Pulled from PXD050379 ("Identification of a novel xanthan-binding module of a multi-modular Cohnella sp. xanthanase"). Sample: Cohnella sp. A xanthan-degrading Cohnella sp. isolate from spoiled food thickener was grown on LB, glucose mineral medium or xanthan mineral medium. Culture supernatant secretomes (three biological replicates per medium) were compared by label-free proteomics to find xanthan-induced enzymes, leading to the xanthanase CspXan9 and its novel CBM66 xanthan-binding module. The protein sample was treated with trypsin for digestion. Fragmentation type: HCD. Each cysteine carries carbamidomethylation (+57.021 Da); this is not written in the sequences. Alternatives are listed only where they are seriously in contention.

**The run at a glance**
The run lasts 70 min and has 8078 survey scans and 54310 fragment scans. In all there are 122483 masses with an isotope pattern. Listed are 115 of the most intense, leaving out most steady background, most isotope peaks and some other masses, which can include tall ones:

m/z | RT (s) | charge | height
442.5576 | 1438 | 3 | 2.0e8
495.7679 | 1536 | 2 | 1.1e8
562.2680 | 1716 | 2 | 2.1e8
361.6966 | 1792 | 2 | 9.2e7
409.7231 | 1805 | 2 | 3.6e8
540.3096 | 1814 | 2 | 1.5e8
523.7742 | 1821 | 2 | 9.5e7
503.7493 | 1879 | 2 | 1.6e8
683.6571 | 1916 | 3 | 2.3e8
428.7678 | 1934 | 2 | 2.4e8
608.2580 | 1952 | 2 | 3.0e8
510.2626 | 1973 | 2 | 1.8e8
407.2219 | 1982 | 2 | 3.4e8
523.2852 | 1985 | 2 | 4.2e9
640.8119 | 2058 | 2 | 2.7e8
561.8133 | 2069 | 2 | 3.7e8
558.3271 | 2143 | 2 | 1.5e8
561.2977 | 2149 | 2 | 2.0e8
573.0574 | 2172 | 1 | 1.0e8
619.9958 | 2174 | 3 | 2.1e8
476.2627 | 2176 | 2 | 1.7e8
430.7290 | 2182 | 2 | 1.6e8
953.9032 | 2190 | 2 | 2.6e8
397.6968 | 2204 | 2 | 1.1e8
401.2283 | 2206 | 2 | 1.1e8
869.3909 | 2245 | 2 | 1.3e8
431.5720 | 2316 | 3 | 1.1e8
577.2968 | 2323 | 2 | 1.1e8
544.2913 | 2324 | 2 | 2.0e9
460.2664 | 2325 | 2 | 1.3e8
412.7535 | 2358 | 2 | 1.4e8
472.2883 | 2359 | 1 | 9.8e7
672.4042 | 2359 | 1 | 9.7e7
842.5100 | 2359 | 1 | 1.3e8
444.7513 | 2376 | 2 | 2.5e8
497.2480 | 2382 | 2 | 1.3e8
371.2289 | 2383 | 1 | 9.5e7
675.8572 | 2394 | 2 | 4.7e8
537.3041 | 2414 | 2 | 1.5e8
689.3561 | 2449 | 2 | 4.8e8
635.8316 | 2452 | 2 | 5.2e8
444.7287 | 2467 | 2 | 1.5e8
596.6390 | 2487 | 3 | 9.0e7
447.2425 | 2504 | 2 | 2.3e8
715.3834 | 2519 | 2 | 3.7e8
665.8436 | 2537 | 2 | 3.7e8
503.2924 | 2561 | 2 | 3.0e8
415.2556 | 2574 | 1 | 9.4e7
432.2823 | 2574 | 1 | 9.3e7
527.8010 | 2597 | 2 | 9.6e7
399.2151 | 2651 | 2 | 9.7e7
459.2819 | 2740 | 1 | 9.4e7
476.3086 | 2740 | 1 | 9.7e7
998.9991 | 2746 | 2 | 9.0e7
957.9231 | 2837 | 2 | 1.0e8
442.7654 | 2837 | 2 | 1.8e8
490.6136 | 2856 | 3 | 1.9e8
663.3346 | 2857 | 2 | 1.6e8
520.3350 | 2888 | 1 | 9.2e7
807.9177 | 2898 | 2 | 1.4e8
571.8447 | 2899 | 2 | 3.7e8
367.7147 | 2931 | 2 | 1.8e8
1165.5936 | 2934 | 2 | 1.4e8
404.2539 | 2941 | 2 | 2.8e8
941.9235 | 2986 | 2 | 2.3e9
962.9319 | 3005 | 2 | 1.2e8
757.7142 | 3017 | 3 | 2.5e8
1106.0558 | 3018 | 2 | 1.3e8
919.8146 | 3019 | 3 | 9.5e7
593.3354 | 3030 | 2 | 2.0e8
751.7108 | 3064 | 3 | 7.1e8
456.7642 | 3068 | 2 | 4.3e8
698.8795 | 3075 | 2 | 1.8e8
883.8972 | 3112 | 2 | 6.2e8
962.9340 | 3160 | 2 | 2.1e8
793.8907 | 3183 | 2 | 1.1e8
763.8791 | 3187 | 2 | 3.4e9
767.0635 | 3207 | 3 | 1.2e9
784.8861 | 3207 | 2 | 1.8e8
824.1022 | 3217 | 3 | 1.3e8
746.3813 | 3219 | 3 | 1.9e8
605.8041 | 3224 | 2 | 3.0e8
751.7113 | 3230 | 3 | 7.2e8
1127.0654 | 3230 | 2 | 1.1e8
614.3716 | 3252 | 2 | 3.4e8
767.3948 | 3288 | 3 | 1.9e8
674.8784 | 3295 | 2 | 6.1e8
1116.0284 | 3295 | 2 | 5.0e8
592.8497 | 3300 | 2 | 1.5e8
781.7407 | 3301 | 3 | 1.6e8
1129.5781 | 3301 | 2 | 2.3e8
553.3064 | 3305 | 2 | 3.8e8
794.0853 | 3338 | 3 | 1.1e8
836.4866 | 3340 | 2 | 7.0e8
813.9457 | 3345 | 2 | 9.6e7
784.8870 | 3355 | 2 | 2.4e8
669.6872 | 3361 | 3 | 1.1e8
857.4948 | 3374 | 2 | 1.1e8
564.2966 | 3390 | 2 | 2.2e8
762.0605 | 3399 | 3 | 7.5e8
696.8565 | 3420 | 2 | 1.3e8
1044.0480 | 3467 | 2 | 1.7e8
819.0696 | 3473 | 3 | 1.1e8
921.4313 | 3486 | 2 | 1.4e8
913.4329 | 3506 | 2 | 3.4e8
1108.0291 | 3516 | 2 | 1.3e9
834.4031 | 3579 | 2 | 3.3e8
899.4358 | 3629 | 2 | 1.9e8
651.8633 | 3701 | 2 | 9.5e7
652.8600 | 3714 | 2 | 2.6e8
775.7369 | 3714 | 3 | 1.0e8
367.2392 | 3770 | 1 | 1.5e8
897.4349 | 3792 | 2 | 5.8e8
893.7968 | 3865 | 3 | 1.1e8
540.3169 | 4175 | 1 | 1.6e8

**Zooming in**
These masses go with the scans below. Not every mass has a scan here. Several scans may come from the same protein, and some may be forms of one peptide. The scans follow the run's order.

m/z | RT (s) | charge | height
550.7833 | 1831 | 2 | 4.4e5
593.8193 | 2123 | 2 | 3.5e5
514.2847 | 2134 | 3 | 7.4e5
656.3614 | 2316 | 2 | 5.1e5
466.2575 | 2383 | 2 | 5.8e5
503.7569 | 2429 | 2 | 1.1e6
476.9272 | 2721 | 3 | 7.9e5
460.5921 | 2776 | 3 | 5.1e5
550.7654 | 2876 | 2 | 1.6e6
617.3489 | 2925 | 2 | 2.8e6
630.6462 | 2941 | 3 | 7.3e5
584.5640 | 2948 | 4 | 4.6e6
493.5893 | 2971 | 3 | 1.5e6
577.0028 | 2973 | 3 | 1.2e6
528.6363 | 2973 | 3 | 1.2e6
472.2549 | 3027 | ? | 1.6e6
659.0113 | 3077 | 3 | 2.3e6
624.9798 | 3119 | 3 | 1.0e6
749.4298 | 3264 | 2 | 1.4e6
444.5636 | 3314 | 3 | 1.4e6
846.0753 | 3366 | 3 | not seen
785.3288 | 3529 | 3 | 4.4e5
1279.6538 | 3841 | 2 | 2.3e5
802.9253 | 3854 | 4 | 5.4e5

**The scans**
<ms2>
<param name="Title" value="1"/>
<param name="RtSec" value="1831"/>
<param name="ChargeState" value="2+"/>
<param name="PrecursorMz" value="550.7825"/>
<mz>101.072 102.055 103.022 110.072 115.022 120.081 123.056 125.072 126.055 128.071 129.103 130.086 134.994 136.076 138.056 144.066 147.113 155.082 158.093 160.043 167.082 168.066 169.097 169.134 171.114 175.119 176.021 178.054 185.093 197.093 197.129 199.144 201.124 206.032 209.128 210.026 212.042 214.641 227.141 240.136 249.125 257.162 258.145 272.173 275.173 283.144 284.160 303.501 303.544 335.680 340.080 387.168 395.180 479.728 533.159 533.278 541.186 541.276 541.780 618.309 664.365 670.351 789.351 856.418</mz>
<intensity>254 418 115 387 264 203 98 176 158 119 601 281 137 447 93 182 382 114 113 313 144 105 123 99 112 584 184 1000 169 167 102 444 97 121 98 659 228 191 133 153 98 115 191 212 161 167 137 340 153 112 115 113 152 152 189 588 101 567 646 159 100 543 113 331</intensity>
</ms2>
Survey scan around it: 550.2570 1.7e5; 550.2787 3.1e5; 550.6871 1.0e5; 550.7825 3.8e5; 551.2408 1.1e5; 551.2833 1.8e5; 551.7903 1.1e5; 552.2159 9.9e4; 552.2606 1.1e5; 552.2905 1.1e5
Peptide: unknown

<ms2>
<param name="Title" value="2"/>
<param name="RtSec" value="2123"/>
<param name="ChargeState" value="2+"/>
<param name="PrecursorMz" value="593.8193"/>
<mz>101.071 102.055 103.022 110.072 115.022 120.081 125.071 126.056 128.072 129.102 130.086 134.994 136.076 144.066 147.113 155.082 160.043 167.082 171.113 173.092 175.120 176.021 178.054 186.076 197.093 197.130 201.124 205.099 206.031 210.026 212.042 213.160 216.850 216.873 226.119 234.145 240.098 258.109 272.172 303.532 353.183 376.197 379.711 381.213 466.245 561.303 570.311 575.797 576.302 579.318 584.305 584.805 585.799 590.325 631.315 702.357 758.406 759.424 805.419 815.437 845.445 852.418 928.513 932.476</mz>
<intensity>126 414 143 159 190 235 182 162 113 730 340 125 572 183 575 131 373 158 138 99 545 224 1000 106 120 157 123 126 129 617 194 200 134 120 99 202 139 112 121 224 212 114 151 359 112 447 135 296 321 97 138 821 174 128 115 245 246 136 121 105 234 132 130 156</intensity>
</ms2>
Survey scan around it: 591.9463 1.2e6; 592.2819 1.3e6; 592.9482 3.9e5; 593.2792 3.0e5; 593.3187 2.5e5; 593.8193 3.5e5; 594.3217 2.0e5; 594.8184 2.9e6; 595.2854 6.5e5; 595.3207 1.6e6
Peptide: RPPDLPEYAK as its M+1 isotope
Confidence: 98%
Protein: Type 1 glutamine amidotransferase domain-containing protein (KB449_15960, A0ABT6TI13, Cohnella hashimotonis)
Assignments: y1 147.113 | y3 381.213 | y8 932.476 | b4 466.245 | b5 579.318 | b7 805.419 | y1-H2O 129.102 | y1-NH3 130.086 | y2-NH3 201.124 | precursor-H2O(2+) 584.305 | precursor-NH3(2+) 584.805 | immonium E 102.055 | immonium Y 136.076

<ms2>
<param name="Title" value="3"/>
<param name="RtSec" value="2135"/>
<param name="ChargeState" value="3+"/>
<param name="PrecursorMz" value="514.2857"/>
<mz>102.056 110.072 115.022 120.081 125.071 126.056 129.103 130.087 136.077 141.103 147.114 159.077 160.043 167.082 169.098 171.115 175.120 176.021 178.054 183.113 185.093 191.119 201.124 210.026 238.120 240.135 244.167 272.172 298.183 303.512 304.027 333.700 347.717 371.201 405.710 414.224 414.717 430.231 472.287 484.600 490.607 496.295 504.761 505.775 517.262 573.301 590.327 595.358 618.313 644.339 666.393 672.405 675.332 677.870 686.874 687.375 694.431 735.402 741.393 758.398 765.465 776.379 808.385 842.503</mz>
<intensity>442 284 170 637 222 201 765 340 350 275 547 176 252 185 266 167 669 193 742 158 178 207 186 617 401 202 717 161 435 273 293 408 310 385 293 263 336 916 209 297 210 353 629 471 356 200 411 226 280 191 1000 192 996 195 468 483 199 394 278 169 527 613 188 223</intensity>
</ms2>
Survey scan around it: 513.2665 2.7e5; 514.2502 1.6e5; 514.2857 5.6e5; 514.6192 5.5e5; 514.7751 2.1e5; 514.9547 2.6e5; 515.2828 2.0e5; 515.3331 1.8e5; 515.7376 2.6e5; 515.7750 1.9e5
Peptide: APVRVE(me)VTGTSPGEK
Confidence: 50%
Other contenders: APVR(me)VEVTGTSPGEK (35%)
Protein: Large ribosomal subunit protein bL25 (rplY, A0ABT6TT01, Cohnella hashimotonis)
Assignments, taking the likeliest candidate: y1 147.114 | y4 430.231 | y5 517.262 | y6 618.313 | y7 675.332 | y8 776.379 | y13(2+) 686.874 | y14(2+) 735.402 | y14(3+) 490.607 | b2 169.098 | b6 666.393 | b6(2+) 333.700 | b7 765.465 | y1-H2O 129.103 | y1-NH3 130.087 | y13-H2O(2+) 677.870 | a2 141.103 | internal PVRVE(me) 595.358 | internal PVRVE(me)V 694.431 | immonium E 102.056 | y13(2+) isotope 687.375

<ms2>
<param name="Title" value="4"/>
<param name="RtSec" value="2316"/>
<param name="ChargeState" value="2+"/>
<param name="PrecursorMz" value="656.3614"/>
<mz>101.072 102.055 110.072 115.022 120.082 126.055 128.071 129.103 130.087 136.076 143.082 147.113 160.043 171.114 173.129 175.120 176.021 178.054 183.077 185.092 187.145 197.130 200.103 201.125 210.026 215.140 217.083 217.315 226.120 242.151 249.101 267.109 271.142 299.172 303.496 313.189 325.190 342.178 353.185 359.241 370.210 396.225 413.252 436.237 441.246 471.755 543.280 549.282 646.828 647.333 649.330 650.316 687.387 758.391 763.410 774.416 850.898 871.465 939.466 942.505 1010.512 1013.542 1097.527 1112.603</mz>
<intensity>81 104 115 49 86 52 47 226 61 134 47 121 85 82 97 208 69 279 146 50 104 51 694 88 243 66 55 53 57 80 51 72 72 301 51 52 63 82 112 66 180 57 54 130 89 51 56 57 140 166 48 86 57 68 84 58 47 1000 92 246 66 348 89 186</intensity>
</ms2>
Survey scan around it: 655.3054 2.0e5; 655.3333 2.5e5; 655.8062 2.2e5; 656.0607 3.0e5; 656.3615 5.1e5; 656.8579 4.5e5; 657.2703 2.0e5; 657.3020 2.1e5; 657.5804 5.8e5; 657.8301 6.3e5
Peptide: AQVAAPSAAADIAR
Confidence: 99%
Protein: Tail fiber protein (KB449_26400, A0ABT6TNS8, Cohnella hashimotonis)
Assignments: y1 175.120 | y3 359.241 | y7 687.387 | y8 774.416 | y9 871.465 | y9(2+) 436.237 | y10 942.505 | y10(2+) 471.755 | y11 1013.542 | y12 1112.603 | b2 200.103 | b3 299.172 | b4 370.210 | b5 441.246 | b2-NH3 183.077 | b4-NH3 353.185 | a5 413.252 | internal AA 143.082 | internal VA 171.114 | internal PS 185.092 | internal VAA 242.151 | immonium Q 101.072

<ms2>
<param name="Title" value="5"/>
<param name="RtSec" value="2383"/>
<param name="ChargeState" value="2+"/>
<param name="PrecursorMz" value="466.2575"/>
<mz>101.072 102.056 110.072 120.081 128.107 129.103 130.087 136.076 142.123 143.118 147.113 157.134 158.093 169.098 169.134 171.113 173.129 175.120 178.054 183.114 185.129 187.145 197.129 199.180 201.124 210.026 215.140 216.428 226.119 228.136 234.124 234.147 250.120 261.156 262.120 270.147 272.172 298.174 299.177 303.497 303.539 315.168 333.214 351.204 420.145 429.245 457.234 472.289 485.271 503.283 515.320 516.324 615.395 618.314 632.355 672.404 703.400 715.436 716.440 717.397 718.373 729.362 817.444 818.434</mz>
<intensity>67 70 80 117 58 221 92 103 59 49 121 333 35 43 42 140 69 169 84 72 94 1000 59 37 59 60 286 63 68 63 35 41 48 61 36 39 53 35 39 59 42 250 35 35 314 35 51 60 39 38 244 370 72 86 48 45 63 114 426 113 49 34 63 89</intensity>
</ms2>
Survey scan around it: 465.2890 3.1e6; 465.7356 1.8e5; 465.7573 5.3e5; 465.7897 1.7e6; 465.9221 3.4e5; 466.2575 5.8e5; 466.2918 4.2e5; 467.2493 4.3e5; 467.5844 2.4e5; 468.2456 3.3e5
Peptide: LTVDLENK
Confidence: 90%
Protein: 3-isopropylmalate dehydratase small subunit (leuD, A0ABT6TFF3, Cohnella hashimotonis)
Assignments: y1 147.113 | y2 261.156 | y4 503.283 | y5 618.314 | y7 818.434 | b2 215.140 | y1-H2O 129.103 | y1-NH3 130.087 | y4-H2O 485.271 | b2-H2O 197.129 | a2 187.145 | internal VDLE 457.234 | immonium E 102.056

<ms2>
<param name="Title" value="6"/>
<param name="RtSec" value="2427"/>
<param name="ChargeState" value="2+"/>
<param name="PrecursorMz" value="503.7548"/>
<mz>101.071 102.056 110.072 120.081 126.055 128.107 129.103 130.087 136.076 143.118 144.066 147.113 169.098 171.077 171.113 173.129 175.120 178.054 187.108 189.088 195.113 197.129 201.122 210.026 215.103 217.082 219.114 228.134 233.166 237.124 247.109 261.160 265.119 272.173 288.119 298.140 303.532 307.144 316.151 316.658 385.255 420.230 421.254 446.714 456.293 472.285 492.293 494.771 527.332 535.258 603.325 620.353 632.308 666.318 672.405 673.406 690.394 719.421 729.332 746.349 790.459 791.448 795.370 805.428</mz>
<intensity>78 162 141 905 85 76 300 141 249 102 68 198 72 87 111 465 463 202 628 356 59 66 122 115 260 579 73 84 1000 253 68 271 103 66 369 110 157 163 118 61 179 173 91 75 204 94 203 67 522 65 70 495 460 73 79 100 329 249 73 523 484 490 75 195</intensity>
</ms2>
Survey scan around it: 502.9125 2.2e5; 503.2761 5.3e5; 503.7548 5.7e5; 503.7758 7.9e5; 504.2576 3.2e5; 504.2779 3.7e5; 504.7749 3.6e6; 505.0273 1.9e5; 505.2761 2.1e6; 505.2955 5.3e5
Peptide: FINPDLCK
Confidence: 99%
Protein: Methylthioribose kinase (mtnK, A0ABT6TDK9, Cohnella hashimotonis)
Assignments: y1 147.113 | y2 307.144 | y3 420.230 | y4 535.258 | y5 632.308 | y5(2+) 316.658 | y6 746.349 | b2 261.160 | y1-H2O 129.103 | y1-NH3 130.087 | y6-NH3 729.332 | a2 233.166 | immonium F 120.081

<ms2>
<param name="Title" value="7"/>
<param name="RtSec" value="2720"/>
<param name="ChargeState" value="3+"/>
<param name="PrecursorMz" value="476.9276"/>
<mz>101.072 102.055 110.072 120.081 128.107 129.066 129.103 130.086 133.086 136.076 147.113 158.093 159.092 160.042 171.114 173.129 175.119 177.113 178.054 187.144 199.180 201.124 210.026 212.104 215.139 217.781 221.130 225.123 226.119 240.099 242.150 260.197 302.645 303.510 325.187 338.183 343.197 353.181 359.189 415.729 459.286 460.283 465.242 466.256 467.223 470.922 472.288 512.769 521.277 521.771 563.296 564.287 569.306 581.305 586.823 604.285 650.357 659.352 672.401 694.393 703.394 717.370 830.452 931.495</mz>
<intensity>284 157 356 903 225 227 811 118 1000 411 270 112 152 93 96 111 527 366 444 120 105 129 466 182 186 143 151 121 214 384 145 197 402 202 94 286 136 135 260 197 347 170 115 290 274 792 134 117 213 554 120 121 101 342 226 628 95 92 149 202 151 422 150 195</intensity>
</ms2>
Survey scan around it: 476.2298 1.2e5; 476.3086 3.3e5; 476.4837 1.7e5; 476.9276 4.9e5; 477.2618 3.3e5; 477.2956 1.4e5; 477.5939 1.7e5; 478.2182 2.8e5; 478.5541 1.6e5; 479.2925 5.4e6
Peptide: no reliable match

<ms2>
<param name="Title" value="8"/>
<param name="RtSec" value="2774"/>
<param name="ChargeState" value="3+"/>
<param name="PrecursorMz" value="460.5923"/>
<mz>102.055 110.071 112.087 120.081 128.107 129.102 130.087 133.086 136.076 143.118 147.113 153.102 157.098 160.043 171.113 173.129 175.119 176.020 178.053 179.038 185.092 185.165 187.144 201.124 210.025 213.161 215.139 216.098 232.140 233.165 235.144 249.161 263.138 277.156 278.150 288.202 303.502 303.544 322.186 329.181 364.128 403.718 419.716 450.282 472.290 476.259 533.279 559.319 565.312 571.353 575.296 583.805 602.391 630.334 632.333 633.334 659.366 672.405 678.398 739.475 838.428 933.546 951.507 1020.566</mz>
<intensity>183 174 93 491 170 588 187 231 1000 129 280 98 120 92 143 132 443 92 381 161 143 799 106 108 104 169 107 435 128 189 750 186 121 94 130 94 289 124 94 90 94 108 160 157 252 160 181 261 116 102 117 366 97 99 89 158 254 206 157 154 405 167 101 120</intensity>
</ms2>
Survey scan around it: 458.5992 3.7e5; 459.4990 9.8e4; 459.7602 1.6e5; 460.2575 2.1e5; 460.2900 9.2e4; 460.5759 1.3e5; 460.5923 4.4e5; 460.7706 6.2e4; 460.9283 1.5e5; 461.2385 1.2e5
Peptide: IVTNICIDKFR as its M+1 isotope
Confidence: 99%
Protein: Sigma-70 family RNA polymerase sigma factor (KB449_17110, A0ABT6TIN0, Cohnella hashimotonis)
Assignments: y1 175.119 | y2 322.186 | y3 450.282 | y4 565.312 | y5 678.398 | y6 838.428 | y6(2+) 419.716 | y7 951.507 | y7(2+) 476.259 | y8(2+) 533.279 | y9(2+) 583.805 | y10(2+) 633.334 | b2 213.161 | y9-NH3(2+) 575.296 | a2 185.165 | internal TNI 329.181 | immonium R-NH3 112.087 | immonium F 120.081

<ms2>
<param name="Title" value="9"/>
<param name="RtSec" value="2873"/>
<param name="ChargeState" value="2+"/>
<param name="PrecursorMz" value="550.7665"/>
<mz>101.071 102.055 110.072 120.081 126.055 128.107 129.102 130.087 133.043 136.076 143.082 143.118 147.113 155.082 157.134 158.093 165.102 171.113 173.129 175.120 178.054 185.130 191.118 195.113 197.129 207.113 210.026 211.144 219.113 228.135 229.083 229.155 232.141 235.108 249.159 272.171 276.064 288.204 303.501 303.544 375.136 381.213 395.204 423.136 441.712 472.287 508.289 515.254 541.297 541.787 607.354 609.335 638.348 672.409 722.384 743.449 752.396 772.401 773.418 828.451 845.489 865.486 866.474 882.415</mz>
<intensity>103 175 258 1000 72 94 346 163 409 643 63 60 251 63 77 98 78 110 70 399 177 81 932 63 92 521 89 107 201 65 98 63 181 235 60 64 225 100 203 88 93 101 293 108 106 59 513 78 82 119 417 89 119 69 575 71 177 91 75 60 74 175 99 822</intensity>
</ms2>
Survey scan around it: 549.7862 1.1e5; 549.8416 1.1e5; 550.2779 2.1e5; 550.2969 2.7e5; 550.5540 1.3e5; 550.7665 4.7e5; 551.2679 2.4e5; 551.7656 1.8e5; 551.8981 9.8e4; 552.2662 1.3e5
Peptide: AFCDVLYGR
Confidence: 99%
Protein: Type 1 glutamine amidotransferase domain-containing protein (KB449_15960, A0ABT6TI13, Cohnella hashimotonis)
Assignments: y1 175.120 | y2 232.141 | y3 395.204 | y4 508.289 | y5 607.354 | y6 722.384 | y7 882.415 | y7(2+) 441.712 | b2 219.113 | y1-NH3 158.093 | a2 191.118 | internal CD 276.064 | internal CDV 375.136 | internal FCD 423.136 | immonium F 120.081 | immonium C(cam) 133.043 | immonium Y 136.076

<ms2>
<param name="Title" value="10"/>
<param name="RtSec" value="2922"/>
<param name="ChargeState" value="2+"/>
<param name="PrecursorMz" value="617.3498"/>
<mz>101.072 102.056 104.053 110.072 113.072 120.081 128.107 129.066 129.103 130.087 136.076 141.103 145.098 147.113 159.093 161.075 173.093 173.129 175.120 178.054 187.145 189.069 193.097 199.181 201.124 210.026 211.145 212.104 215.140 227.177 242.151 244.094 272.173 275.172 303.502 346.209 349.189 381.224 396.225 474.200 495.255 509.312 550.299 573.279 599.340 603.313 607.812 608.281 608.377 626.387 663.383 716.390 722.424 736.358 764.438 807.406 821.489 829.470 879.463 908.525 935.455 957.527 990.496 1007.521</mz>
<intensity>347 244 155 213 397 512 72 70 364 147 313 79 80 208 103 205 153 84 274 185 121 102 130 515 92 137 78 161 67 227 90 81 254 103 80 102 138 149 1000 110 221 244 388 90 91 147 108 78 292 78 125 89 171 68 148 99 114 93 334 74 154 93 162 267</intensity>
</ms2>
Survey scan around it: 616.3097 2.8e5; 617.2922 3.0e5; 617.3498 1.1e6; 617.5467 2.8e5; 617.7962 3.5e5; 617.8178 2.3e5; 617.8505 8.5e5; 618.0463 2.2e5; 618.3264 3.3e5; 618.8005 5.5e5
Peptide: LLQDTIGFAGAK
Confidence: 99%
Protein: Methylthioribose kinase (mtnK, A0ABT6TDK9, Cohnella hashimotonis)
Assignments: y1 147.113 | y3 275.172 | y4 346.209 | y6 550.299 | y7 663.383 | y8 764.438 | y9 879.463 | y10 1007.521 | b2 227.177 | y1-H2O 129.103 | y1-NH3 130.087 | y2-NH3 201.124 | y10-NH3 990.496 | y10-H2O(2+) 495.255 | a2 199.181 | immonium Q 101.072 | immonium F 120.081

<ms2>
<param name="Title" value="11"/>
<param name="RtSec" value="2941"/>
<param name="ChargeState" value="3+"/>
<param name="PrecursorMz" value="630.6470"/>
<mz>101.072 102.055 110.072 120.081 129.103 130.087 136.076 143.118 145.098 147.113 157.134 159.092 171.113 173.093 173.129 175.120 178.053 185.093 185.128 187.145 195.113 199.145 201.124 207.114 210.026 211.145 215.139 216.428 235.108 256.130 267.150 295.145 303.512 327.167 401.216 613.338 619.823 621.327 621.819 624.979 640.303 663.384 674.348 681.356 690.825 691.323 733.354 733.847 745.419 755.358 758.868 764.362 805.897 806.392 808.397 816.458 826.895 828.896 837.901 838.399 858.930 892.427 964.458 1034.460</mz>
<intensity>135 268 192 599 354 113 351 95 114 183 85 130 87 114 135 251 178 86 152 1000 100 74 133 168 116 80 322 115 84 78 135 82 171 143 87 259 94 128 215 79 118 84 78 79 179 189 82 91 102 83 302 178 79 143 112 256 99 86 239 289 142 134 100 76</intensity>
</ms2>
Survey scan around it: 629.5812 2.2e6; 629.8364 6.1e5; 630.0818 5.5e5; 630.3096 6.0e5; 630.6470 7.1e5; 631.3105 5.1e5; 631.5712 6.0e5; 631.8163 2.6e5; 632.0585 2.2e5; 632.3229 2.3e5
Peptide: TLFFTSDLGM(ox)NQQDKK as its M+1 isotope
Confidence: 90%
Protein: Methylthioribose kinase (mtnK, A0ABT6TDK9, Cohnella hashimotonis)
Assignments: y1 147.113 | y8 964.458 | y11(2+) 640.303 | y12(2+) 690.825 | y13(2+) 764.362 | y14(2+) 837.901 | b2 215.139 | y1-H2O 129.103 | y1-NH3 130.087 | y13-H2O(2+) 755.358 | y14-CH4SO(2+) 805.897 | y14-H2O(2+) 828.896 | a2 187.145 | immonium Q 101.072 | immonium F 120.081 | y12(2+) isotope 691.323 | y14-CH4SO(2+) isotope 806.392 | y14(2+) isotope 838.399

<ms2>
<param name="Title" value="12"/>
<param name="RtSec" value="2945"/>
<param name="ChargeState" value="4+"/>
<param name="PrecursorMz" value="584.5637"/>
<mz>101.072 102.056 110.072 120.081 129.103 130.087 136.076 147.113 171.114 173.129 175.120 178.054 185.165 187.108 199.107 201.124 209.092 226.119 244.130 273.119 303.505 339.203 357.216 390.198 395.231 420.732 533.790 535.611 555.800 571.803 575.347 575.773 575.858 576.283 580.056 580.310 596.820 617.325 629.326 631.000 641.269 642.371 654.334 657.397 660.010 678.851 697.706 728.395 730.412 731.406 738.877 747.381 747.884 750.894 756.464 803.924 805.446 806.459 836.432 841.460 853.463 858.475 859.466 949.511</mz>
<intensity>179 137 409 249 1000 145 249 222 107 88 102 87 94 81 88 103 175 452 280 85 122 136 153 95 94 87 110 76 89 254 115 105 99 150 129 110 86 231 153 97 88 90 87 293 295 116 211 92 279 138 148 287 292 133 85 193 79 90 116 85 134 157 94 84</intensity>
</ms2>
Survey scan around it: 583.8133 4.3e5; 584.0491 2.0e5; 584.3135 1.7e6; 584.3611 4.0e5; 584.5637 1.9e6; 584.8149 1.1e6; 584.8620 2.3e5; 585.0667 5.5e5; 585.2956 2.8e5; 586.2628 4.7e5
Peptide: DKLSGQVLHVDFHQINLDEK
Confidence: 90%
Protein: Large ribosomal subunit protein bL25 (rplY, A0ABT6TT01, Cohnella hashimotonis)
Assignments: y1 147.113 | y6 731.406 | y7 859.466 | y19(4+) 555.800 | b2 244.130 | b3 357.216 | b6 629.326 | b7 728.395 | b11(2+) 596.820 | b13(2+) 738.877 | b14(3+) 535.611 | y1-H2O 129.103 | y1-NH3 130.087 | b2-H2O 226.119 | b3-H2O 339.203 | precursor-H2O(4+) 580.056 | precursor-NH3(4+) 580.310 | internal SGQ 273.119 | immonium Q 101.072 | immonium E 102.056 | immonium H 110.072 | immonium F 120.081

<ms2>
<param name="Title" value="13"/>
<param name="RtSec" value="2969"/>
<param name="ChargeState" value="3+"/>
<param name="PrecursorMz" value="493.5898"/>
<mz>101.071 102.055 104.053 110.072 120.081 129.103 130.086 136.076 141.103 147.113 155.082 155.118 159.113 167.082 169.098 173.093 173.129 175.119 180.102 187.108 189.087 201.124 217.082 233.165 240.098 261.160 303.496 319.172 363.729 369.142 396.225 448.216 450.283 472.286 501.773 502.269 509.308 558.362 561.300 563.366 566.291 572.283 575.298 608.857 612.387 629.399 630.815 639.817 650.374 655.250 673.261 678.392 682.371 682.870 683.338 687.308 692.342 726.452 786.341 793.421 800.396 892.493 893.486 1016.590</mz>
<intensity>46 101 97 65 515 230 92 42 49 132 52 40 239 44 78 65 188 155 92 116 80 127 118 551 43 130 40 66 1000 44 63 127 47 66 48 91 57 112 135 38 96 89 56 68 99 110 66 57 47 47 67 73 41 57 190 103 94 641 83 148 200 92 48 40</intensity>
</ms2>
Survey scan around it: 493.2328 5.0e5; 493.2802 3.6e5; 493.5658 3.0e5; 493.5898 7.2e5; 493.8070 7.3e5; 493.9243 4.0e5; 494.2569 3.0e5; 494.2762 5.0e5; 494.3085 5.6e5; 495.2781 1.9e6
Peptide: LSEEQVDDLFKR
Confidence: 99%
Protein: 3-isopropylmalate dehydratase small subunit (leuD, A0ABT6TFF3, Cohnella hashimotonis)
Assignments: y1 175.119 | y3 450.283 | y4 563.366 | y5 678.392 | y6 793.421 | y7 892.493 | y9(2+) 575.298 | y10(2+) 639.817 | y11(2+) 683.338 | b2 201.124 | y8-H2O(2+) 501.773 | y8-NH3(2+) 502.269 | y9-H2O(2+) 566.291 | y10-H2O(2+) 630.815 | a2 173.129 | immonium Q 101.071 | immonium E 102.055 | immonium F 120.081

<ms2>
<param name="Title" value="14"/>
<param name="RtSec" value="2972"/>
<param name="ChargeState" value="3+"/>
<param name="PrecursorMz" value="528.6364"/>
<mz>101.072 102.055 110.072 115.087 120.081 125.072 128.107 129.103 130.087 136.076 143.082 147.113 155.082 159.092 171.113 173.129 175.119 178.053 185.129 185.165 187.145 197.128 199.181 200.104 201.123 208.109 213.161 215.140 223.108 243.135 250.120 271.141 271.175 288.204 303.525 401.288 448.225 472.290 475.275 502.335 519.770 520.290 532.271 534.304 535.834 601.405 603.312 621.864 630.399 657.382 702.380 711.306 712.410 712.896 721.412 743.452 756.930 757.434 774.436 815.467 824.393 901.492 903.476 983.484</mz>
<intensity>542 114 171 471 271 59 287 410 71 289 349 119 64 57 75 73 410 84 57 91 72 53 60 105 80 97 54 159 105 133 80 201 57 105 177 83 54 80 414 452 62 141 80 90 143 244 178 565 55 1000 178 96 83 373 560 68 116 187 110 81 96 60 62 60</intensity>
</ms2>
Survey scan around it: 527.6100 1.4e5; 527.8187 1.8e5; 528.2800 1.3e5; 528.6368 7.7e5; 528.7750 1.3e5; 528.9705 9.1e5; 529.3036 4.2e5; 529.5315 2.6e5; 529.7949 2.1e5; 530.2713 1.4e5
Peptide: AAQAGDREALVTLLR
Confidence: 99%
Protein: a variant or close relative of Sigma-70 family RNA polymerase sigma factor (KB449_17110, A0ABT6TIN0, Cohnella hashimotonis)
Assignments: y1 175.119 | y2 288.204 | y3 401.288 | y4 502.335 | y5 601.405 | y9(2+) 535.834 | y11(2+) 621.864 | y12(2+) 657.382 | y13(2+) 721.412 | y14(2+) 756.930 | b2 143.082 | b3 271.141 | b10 983.484 | y2-NH3 271.175 | y13-H2O(2+) 712.410 | y13-NH3(2+) 712.896 | b2-H2O 125.072 | a2 115.087 | internal VT-CO 173.129 | internal AL 185.129 | internal LV-CO 185.165 | internal TL-CO 187.145 | internal TL-H2O 197.128 | internal AQ 200.104 | internal VT 201.123 | internal LV 213.161 | internal TL 215.140 | immonium Q 101.072 | immonium E 102.055 | y14(2+) isotope 757.434

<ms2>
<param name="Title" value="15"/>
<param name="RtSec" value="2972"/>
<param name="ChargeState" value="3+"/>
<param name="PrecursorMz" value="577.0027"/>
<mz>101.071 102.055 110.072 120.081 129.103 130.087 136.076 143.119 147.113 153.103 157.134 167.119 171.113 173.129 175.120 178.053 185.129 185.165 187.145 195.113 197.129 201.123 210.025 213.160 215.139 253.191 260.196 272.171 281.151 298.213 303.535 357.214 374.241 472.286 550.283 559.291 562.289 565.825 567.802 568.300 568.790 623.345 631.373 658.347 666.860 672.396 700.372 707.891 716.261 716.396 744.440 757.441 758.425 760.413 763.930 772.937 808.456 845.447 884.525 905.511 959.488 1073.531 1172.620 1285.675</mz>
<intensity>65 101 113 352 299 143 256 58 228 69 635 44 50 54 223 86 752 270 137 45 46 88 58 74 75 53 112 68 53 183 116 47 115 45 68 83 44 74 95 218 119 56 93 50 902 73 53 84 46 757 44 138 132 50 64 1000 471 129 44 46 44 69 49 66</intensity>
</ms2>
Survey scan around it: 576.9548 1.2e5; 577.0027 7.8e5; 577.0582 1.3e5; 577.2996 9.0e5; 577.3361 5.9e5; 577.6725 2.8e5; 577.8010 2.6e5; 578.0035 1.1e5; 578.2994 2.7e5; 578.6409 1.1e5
Peptide: LALVSDRLTQ(deam)TGVNLK
Confidence: 98%
Protein: Flagellar hook-associated protein FlgL (flgL, A0ABT6TWM0, Cohnella hashimotonis)
Assignments: y1 147.113 | y2 260.196 | y3 374.241 | y6 631.373 | y7 760.413 | y10(2+) 565.825 | y11(2+) 623.345 | y12(2+) 666.860 | y13(2+) 716.396 | y14(2+) 772.937 | y15(2+) 808.456 | b2 185.129 | b3 298.213 | y1-H2O 129.103 | y1-NH3 130.087 | y3-NH3 357.214 | y12-NH3(2+) 658.347 | y13-NH3(2+) 707.891 | y14-H2O(2+) 763.930 | b2-H2O 167.119 | a2 157.134 | internal LV-CO 185.165 | internal LT-CO 187.145 | internal LT-H2O 197.129 | internal LV 213.160 | internal LT 215.139

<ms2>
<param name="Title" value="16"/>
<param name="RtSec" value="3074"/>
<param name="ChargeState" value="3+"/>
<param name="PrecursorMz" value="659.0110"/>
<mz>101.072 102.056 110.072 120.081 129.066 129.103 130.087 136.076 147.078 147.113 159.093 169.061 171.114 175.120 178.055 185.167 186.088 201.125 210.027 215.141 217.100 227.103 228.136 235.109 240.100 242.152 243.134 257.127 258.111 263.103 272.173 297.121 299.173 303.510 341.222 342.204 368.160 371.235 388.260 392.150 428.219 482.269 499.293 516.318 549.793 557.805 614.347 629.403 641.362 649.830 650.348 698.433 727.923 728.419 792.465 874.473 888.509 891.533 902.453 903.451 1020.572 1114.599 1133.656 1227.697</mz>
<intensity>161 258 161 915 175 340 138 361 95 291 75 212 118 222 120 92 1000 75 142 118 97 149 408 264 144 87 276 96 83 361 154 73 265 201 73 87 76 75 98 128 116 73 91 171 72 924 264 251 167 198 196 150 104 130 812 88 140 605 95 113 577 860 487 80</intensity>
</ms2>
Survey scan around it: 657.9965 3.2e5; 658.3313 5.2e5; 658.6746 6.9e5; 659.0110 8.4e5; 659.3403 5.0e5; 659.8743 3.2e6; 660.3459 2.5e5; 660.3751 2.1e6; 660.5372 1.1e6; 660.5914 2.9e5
Peptide: FDEQGAVIPEFNLNKPR as its M+1 isotope
Confidence: 99%
Protein: 3-isopropylmalate dehydratase small subunit (leuD, A0ABT6TFF3, Cohnella hashimotonis)
Assignments: y1 175.120 | y2 272.173 | y7 888.509 | y9 1114.599 | y9(2+) 557.805 | y10 1227.697 | y10(2+) 614.347 | y13(2+) 727.923 | b2 263.103 | b3 392.150 | a2 235.109 | internal GAV 228.136 | internal QGA 257.127 | internal GAVI 341.222 | immonium Q 101.072 | immonium E 102.056 | immonium F 120.081 | y13(2+) isotope 728.419

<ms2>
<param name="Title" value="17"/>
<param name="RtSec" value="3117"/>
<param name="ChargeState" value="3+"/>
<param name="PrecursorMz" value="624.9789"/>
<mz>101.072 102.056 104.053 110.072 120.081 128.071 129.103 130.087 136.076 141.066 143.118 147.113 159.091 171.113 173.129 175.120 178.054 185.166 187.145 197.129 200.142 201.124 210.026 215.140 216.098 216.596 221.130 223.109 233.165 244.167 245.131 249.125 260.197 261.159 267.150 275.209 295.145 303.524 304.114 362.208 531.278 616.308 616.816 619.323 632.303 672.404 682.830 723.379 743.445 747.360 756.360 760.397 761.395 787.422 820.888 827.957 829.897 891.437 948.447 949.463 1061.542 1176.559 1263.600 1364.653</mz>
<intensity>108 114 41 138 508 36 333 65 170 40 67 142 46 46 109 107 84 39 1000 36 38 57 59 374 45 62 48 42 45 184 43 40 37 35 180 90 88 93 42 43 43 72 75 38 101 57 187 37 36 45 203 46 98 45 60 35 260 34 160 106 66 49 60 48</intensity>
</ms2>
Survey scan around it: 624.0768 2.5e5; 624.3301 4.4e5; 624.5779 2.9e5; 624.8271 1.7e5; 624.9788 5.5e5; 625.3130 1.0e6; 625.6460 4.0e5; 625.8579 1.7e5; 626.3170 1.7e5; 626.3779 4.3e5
Peptide: TLFFTSDLGMNQQDKK
Confidence: 99%
Protein: Methylthioribose kinase (mtnK, A0ABT6TDK9, Cohnella hashimotonis)
Assignments: y1 147.113 | y2 275.209 | y6 760.397 | y7 891.437 | y9 1061.542 | y9(2+) 531.278 | y10 1176.559 | y11 1263.600 | y11(2+) 632.303 | y12 1364.653 | y12(2+) 682.830 | y13(2+) 756.360 | y14(2+) 829.897 | b2 215.140 | b3 362.208 | y1-H2O 129.103 | y1-NH3 130.087 | y13-H2O(2+) 747.360 | y14-H2O(2+) 820.888 | b2-H2O 197.129 | a2 187.145 | internal LG-CO 143.118 | internal LG 171.113 | internal FT-CO 221.130 | internal LF-CO 233.165 | internal FT 249.125 | internal LF 261.159 | internal FF-CO 267.150 | internal FF 295.145 | internal TSD 304.114 | immonium Q 101.072 | immonium M 104.053 | immonium F 120.081

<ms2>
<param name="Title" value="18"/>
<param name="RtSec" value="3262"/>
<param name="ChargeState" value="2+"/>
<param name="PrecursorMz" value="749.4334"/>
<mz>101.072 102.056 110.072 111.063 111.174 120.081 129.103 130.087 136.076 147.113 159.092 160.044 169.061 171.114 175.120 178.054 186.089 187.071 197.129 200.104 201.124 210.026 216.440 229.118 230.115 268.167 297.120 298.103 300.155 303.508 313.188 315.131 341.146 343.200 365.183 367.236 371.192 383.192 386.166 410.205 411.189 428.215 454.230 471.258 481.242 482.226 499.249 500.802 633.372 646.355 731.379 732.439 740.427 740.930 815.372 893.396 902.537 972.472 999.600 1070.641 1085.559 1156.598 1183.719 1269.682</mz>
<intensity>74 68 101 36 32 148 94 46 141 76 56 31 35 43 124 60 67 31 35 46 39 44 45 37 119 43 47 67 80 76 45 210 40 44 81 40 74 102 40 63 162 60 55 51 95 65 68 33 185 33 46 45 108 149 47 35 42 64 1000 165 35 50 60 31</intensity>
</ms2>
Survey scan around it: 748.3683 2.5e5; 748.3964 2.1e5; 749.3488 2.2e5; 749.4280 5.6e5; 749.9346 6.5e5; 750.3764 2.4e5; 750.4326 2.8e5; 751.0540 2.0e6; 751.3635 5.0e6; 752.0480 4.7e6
Peptide: QGELAPGLVPVVYR
Confidence: 90%
Protein: Methylthioribose kinase (mtnK, A0ABT6TDK9, Cohnella hashimotonis)
Assignments: y1 175.120 | y5 633.372 | y6 732.439 | y8 902.537 | y9 999.600 | y10 1070.641 | y11 1183.719 | b2 186.089 | b3 315.131 | b4 428.215 | b5 499.249 | b2-NH3 169.061 | b3-H2O 297.120 | b3-NH3 298.103 | b4-H2O 410.205 | b4-NH3 411.189 | b5-H2O 481.242 | b5-NH3 482.226 | a1 101.072 | a5 471.258 | precursor-H2O(2+) 740.427 | internal GL 171.114 | internal GE 187.071 | internal VP 197.129 | internal PGL 268.167 | internal GEL 300.155 | internal PGLV 367.236 | internal GELA 371.192 | immonium E 102.056 | immonium Y 136.076 | precursor-H2O(2+) isotope 740.930

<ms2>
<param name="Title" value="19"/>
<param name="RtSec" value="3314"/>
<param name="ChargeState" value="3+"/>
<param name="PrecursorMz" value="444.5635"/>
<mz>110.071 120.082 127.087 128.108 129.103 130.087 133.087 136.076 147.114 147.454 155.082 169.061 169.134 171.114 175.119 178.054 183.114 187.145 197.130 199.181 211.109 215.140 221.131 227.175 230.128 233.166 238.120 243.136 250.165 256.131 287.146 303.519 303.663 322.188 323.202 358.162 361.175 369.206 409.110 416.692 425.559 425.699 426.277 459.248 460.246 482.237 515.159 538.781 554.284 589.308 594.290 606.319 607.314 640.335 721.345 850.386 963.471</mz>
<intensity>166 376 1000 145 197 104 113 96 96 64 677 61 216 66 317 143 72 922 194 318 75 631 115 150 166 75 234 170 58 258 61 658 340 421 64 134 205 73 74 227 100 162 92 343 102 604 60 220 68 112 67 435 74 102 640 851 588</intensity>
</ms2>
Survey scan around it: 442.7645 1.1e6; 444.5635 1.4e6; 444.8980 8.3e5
Peptide: GPTLLEDFHFR
Confidence: 99%
Protein: Catalase (KB449_33890, A0ABT6TT31, Cohnella hashimotonis)
Assignments: y1 175.119 | y2 322.188 | y3 459.248 | y3(2+) 230.128 | y4 606.319 | y4(2+) 303.663 | y5 721.345 | y5(2+) 361.175 | y6 850.386 | y6(2+) 425.699 | y7 963.471 | y7(2+) 482.237 | y8(2+) 538.781 | y9(2+) 589.308 | y10(3+) 425.559 | b2 155.082 | b3 256.131 | y6-H2O(2+) 416.692 | b3-H2O 238.120 | a2 127.087 | internal TL-CO 187.145 | internal TL-H2O 197.130 | internal LL-CO 199.181 | internal TL 215.140 | internal LL 227.175 | internal LE 243.136 | internal LED 358.162 | immonium H 110.071 | immonium F 120.082

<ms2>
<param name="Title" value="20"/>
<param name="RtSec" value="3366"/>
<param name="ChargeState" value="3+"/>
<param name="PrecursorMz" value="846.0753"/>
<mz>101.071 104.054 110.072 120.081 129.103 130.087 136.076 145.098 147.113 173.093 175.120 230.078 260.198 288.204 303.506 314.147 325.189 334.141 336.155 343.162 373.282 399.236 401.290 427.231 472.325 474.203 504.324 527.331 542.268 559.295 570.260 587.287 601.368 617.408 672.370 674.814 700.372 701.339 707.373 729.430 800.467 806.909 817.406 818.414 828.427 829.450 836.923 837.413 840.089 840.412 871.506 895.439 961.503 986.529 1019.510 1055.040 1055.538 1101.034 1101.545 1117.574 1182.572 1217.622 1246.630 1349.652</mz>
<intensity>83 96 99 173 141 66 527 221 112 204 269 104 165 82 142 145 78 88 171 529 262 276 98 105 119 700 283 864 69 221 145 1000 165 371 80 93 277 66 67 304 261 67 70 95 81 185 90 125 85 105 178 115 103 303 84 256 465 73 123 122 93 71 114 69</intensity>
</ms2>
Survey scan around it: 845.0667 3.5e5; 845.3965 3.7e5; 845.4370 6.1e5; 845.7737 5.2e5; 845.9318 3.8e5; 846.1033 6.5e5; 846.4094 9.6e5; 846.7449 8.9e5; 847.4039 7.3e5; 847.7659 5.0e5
Peptide: TAYYLLNHEQDAMDAAQEALIR
Confidence: 99%
Protein: Sigma-70 family RNA polymerase sigma factor (KB449_17110, A0ABT6TIN0, Cohnella hashimotonis)
Assignments: y1 175.120 | y2 288.204 | y3 401.290 | y4 472.325 | y5 601.368 | y6 729.430 | y7 800.467 | y8 871.506 | y9 986.529 | y10 1117.574 | y10(2+) 559.295 | y18(2+) 1019.510 | y19(2+) 1101.034 | y20(2+) 1182.572 | b2 173.093 | b3 336.155 | b11(2+) 674.814 | b6-H2O 707.373 | b12-H2O(2+) 701.339 | a2 145.098 | precursor-NH3(3+) 840.412 | immonium Q 101.071 | immonium M 104.054 | immonium H 110.072 | immonium Y 136.076 | y19(2+) isotope 1101.545

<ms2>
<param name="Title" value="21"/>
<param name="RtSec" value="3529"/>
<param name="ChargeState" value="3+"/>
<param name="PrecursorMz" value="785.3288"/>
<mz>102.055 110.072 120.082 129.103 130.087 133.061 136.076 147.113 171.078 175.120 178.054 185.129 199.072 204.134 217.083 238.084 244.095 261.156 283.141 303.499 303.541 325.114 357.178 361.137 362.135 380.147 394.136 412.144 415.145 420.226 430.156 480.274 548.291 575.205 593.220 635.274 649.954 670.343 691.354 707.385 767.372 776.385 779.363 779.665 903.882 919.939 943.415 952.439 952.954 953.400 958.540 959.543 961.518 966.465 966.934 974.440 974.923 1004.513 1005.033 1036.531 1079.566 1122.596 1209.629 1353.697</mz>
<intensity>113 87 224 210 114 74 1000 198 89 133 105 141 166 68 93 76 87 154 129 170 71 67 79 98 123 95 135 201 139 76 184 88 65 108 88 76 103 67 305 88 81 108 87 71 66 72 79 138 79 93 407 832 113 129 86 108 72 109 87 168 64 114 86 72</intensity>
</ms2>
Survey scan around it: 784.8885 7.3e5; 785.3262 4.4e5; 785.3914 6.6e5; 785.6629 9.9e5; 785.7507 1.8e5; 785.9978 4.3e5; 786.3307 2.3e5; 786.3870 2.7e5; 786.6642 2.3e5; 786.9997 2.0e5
Peptide: no confident match

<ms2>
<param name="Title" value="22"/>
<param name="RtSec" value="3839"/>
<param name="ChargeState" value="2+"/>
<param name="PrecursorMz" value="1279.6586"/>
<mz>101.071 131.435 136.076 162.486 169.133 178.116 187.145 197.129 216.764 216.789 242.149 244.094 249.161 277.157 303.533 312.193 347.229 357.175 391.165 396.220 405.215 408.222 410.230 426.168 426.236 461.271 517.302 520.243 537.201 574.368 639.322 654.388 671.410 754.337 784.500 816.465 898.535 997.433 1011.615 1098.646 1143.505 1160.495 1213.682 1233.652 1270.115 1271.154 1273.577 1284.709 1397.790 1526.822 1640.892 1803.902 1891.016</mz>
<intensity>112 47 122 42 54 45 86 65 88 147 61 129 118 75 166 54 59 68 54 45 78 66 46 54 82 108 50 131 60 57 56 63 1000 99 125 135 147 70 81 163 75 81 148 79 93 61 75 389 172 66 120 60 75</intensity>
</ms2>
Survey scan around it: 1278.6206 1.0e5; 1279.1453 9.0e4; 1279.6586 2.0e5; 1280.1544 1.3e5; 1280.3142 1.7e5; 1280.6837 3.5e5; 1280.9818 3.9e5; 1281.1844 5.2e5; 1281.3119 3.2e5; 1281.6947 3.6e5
Peptide: YLQDFSYNEIADSLNLPLNTVK as its M+1 isotope
Confidence: 99%
Protein: Sigma-70 family RNA polymerase sigma factor (KB449_17110, A0ABT6TIN0, Cohnella hashimotonis)
Assignments: y3 347.229 | y4 461.271 | y6 671.410 | y7 784.500 | y8 898.535 | y9 1011.615 | y10 1098.646 | y11 1213.682 | y12 1284.709 | y13 1397.790 | y14 1526.822 | y15 1640.892 | y17 1891.016 | b2 277.157 | b3 405.215 | b4 520.243 | b6 754.337 | b9 1160.495 | b10 1273.577 | y6-NH3 654.388 | a2 249.161 | precursor-H2O(2+) 1270.115 | internal LQ 242.149 | internal QD 244.094 | internal LQD 357.175 | internal QDF 391.165 | internal PLNT 426.236 | immonium Q 101.071 | immonium Y 136.076

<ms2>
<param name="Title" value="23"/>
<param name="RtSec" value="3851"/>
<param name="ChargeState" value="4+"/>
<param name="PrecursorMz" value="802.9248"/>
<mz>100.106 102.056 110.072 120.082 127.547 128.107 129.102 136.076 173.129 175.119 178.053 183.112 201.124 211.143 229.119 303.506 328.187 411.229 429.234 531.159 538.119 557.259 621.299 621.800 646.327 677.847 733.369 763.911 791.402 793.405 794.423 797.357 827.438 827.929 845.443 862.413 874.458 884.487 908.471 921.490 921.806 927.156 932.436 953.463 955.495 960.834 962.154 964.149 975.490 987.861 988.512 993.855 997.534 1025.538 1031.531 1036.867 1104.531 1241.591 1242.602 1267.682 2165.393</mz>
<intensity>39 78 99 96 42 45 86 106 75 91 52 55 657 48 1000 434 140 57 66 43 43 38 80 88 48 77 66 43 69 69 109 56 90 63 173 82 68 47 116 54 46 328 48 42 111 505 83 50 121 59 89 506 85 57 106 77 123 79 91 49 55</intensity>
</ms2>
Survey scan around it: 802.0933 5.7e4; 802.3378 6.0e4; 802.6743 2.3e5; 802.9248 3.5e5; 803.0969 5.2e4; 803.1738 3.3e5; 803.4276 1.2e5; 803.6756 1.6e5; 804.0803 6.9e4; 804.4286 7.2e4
Peptide: VEVTGTSPGEKEGGLLTVVLHELEVECVAR as its M+1 isotope
Confidence: 99%
Protein: Large ribosomal subunit protein bL25 (rplY, A0ABT6TT01, Cohnella hashimotonis)
Assignments: y1 175.119 | y6 733.369 | y7 862.413 | y8 975.490 | y9 1104.531 | y10 1241.591 | y10(2+) 621.299 | y11(2+) 677.847 | y14(2+) 827.438 | y18(2+) 997.534 | y23(2+) 1267.682 | y23(3+) 845.443 | y24(3+) 874.458 | y26(3+) 927.156 | y27(3+) 960.834 | y28(3+) 993.855 | y29(3+) 1036.867 | b2 229.119 | b3 328.187 | b4 429.234 | b4-H2O 411.229 | a2 201.124 | immonium E 102.056 | immonium H 110.072 | y10(2+) isotope 621.800 | y10 isotope 1242.602

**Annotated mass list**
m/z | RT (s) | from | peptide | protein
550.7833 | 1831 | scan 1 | unknown | -
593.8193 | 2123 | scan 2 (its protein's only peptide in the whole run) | RPPDLPEYAK as its M+1 isotope | Type 1 glutamine amidotransferase domain-containing protein (A0ABT6TI13) (rests on one peptide)
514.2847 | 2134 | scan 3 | APVRVE(me)VTGTSPGEK (site uncertain) | rplY
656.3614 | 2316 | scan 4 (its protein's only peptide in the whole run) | AQVAAPSAAADIAR | Tail fiber protein (A0ABT6TNS8) (rests on one peptide)
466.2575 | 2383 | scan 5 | LTVDLENK | leuD
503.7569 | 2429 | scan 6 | FINPDLCK | mtnK
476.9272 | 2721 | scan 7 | unknown | -
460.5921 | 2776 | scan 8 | IVTNICIDKFR as its M+1 isotope | Sigma-70 family RNA polymerase sigma factor (A0ABT6TIN0)
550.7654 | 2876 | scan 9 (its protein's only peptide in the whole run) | AFCDVLYGR | Type 1 glutamine amidotransferase domain-containing protein (A0ABT6TI13) (rests on one peptide)
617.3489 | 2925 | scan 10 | LLQDTIGFAGAK | mtnK
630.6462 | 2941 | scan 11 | TLFFTSDLGM(ox)NQQDKK as its M+1 isotope | mtnK
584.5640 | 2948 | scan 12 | DKLSGQVLHVDFHQINLDEK | rplY
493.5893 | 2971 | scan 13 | LSEEQVDDLFKR | leuD
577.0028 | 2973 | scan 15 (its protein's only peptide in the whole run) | LALVSDRLTQ(deam)TGVNLK | flgL (rests on one peptide)
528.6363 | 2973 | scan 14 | AAQAGDREALVTLLR | a variant or close relative of Sigma-70 family RNA polymerase sigma factor (A0ABT6TIN0)
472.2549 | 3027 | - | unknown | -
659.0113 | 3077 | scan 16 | FDEQGAVIPEFNLNKPR as its M+1 isotope | leuD
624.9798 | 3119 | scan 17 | TLFFTSDLGMNQQDKK | mtnK
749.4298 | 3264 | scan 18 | QGELAPGLVPVVYR | mtnK
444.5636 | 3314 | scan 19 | GPTLLEDFHFR | Catalase (A0ABT6TT31)
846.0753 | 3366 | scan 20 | TAYYLLNHEQDAMDAAQEALIR | Sigma-70 family RNA polymerase sigma factor (A0ABT6TIN0)
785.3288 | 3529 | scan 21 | unknown | -
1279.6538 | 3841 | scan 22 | YLQDFSYNEIADSLNLPLNTVK as its M+1 isotope | Sigma-70 family RNA polymerase sigma factor (A0ABT6TIN0)
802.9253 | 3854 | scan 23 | VEVTGTSPGEKEGGLLTVVLHELEVECVAR as its M+1 isotope | rplY

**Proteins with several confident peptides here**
- Scans 2 and 9: 2 peptides of Type 1 glutamine amidotransferase domain-containing protein (KB449_15960, A0ABT6TI13, Cohnella hashimotonis). These scans cover residues 157-175 of its 177 residues.
- Scans 3, 12 and 23: 3 peptides of Large ribosomal subunit protein bL25 (rplY, A0ABT6TT01, Cohnella hashimotonis). These scans cover residues 81-100 and 103-136 of its 215 residues.
- Scans 5, 13 and 16: 3 peptides of 3-isopropylmalate dehydratase small subunit (leuD, A0ABT6TFF3, Cohnella hashimotonis). These scans cover residues 48-64, 121-132 and 141-148 of its 202 residues.
- Scans 6, 10, 11, 17 and 18: 4 peptides of Methylthioribose kinase (mtnK, A0ABT6TDK9, Cohnella hashimotonis). These scans cover residues 87-100, 143-158, 164-171 and 331-342 of its 404 residues.
- Scans 8, 14, 20 and 22: 4 peptides of Sigma-70 family RNA polymerase sigma factor (KB449_17110, A0ABT6TIN0, Cohnella hashimotonis) or of its close relatives.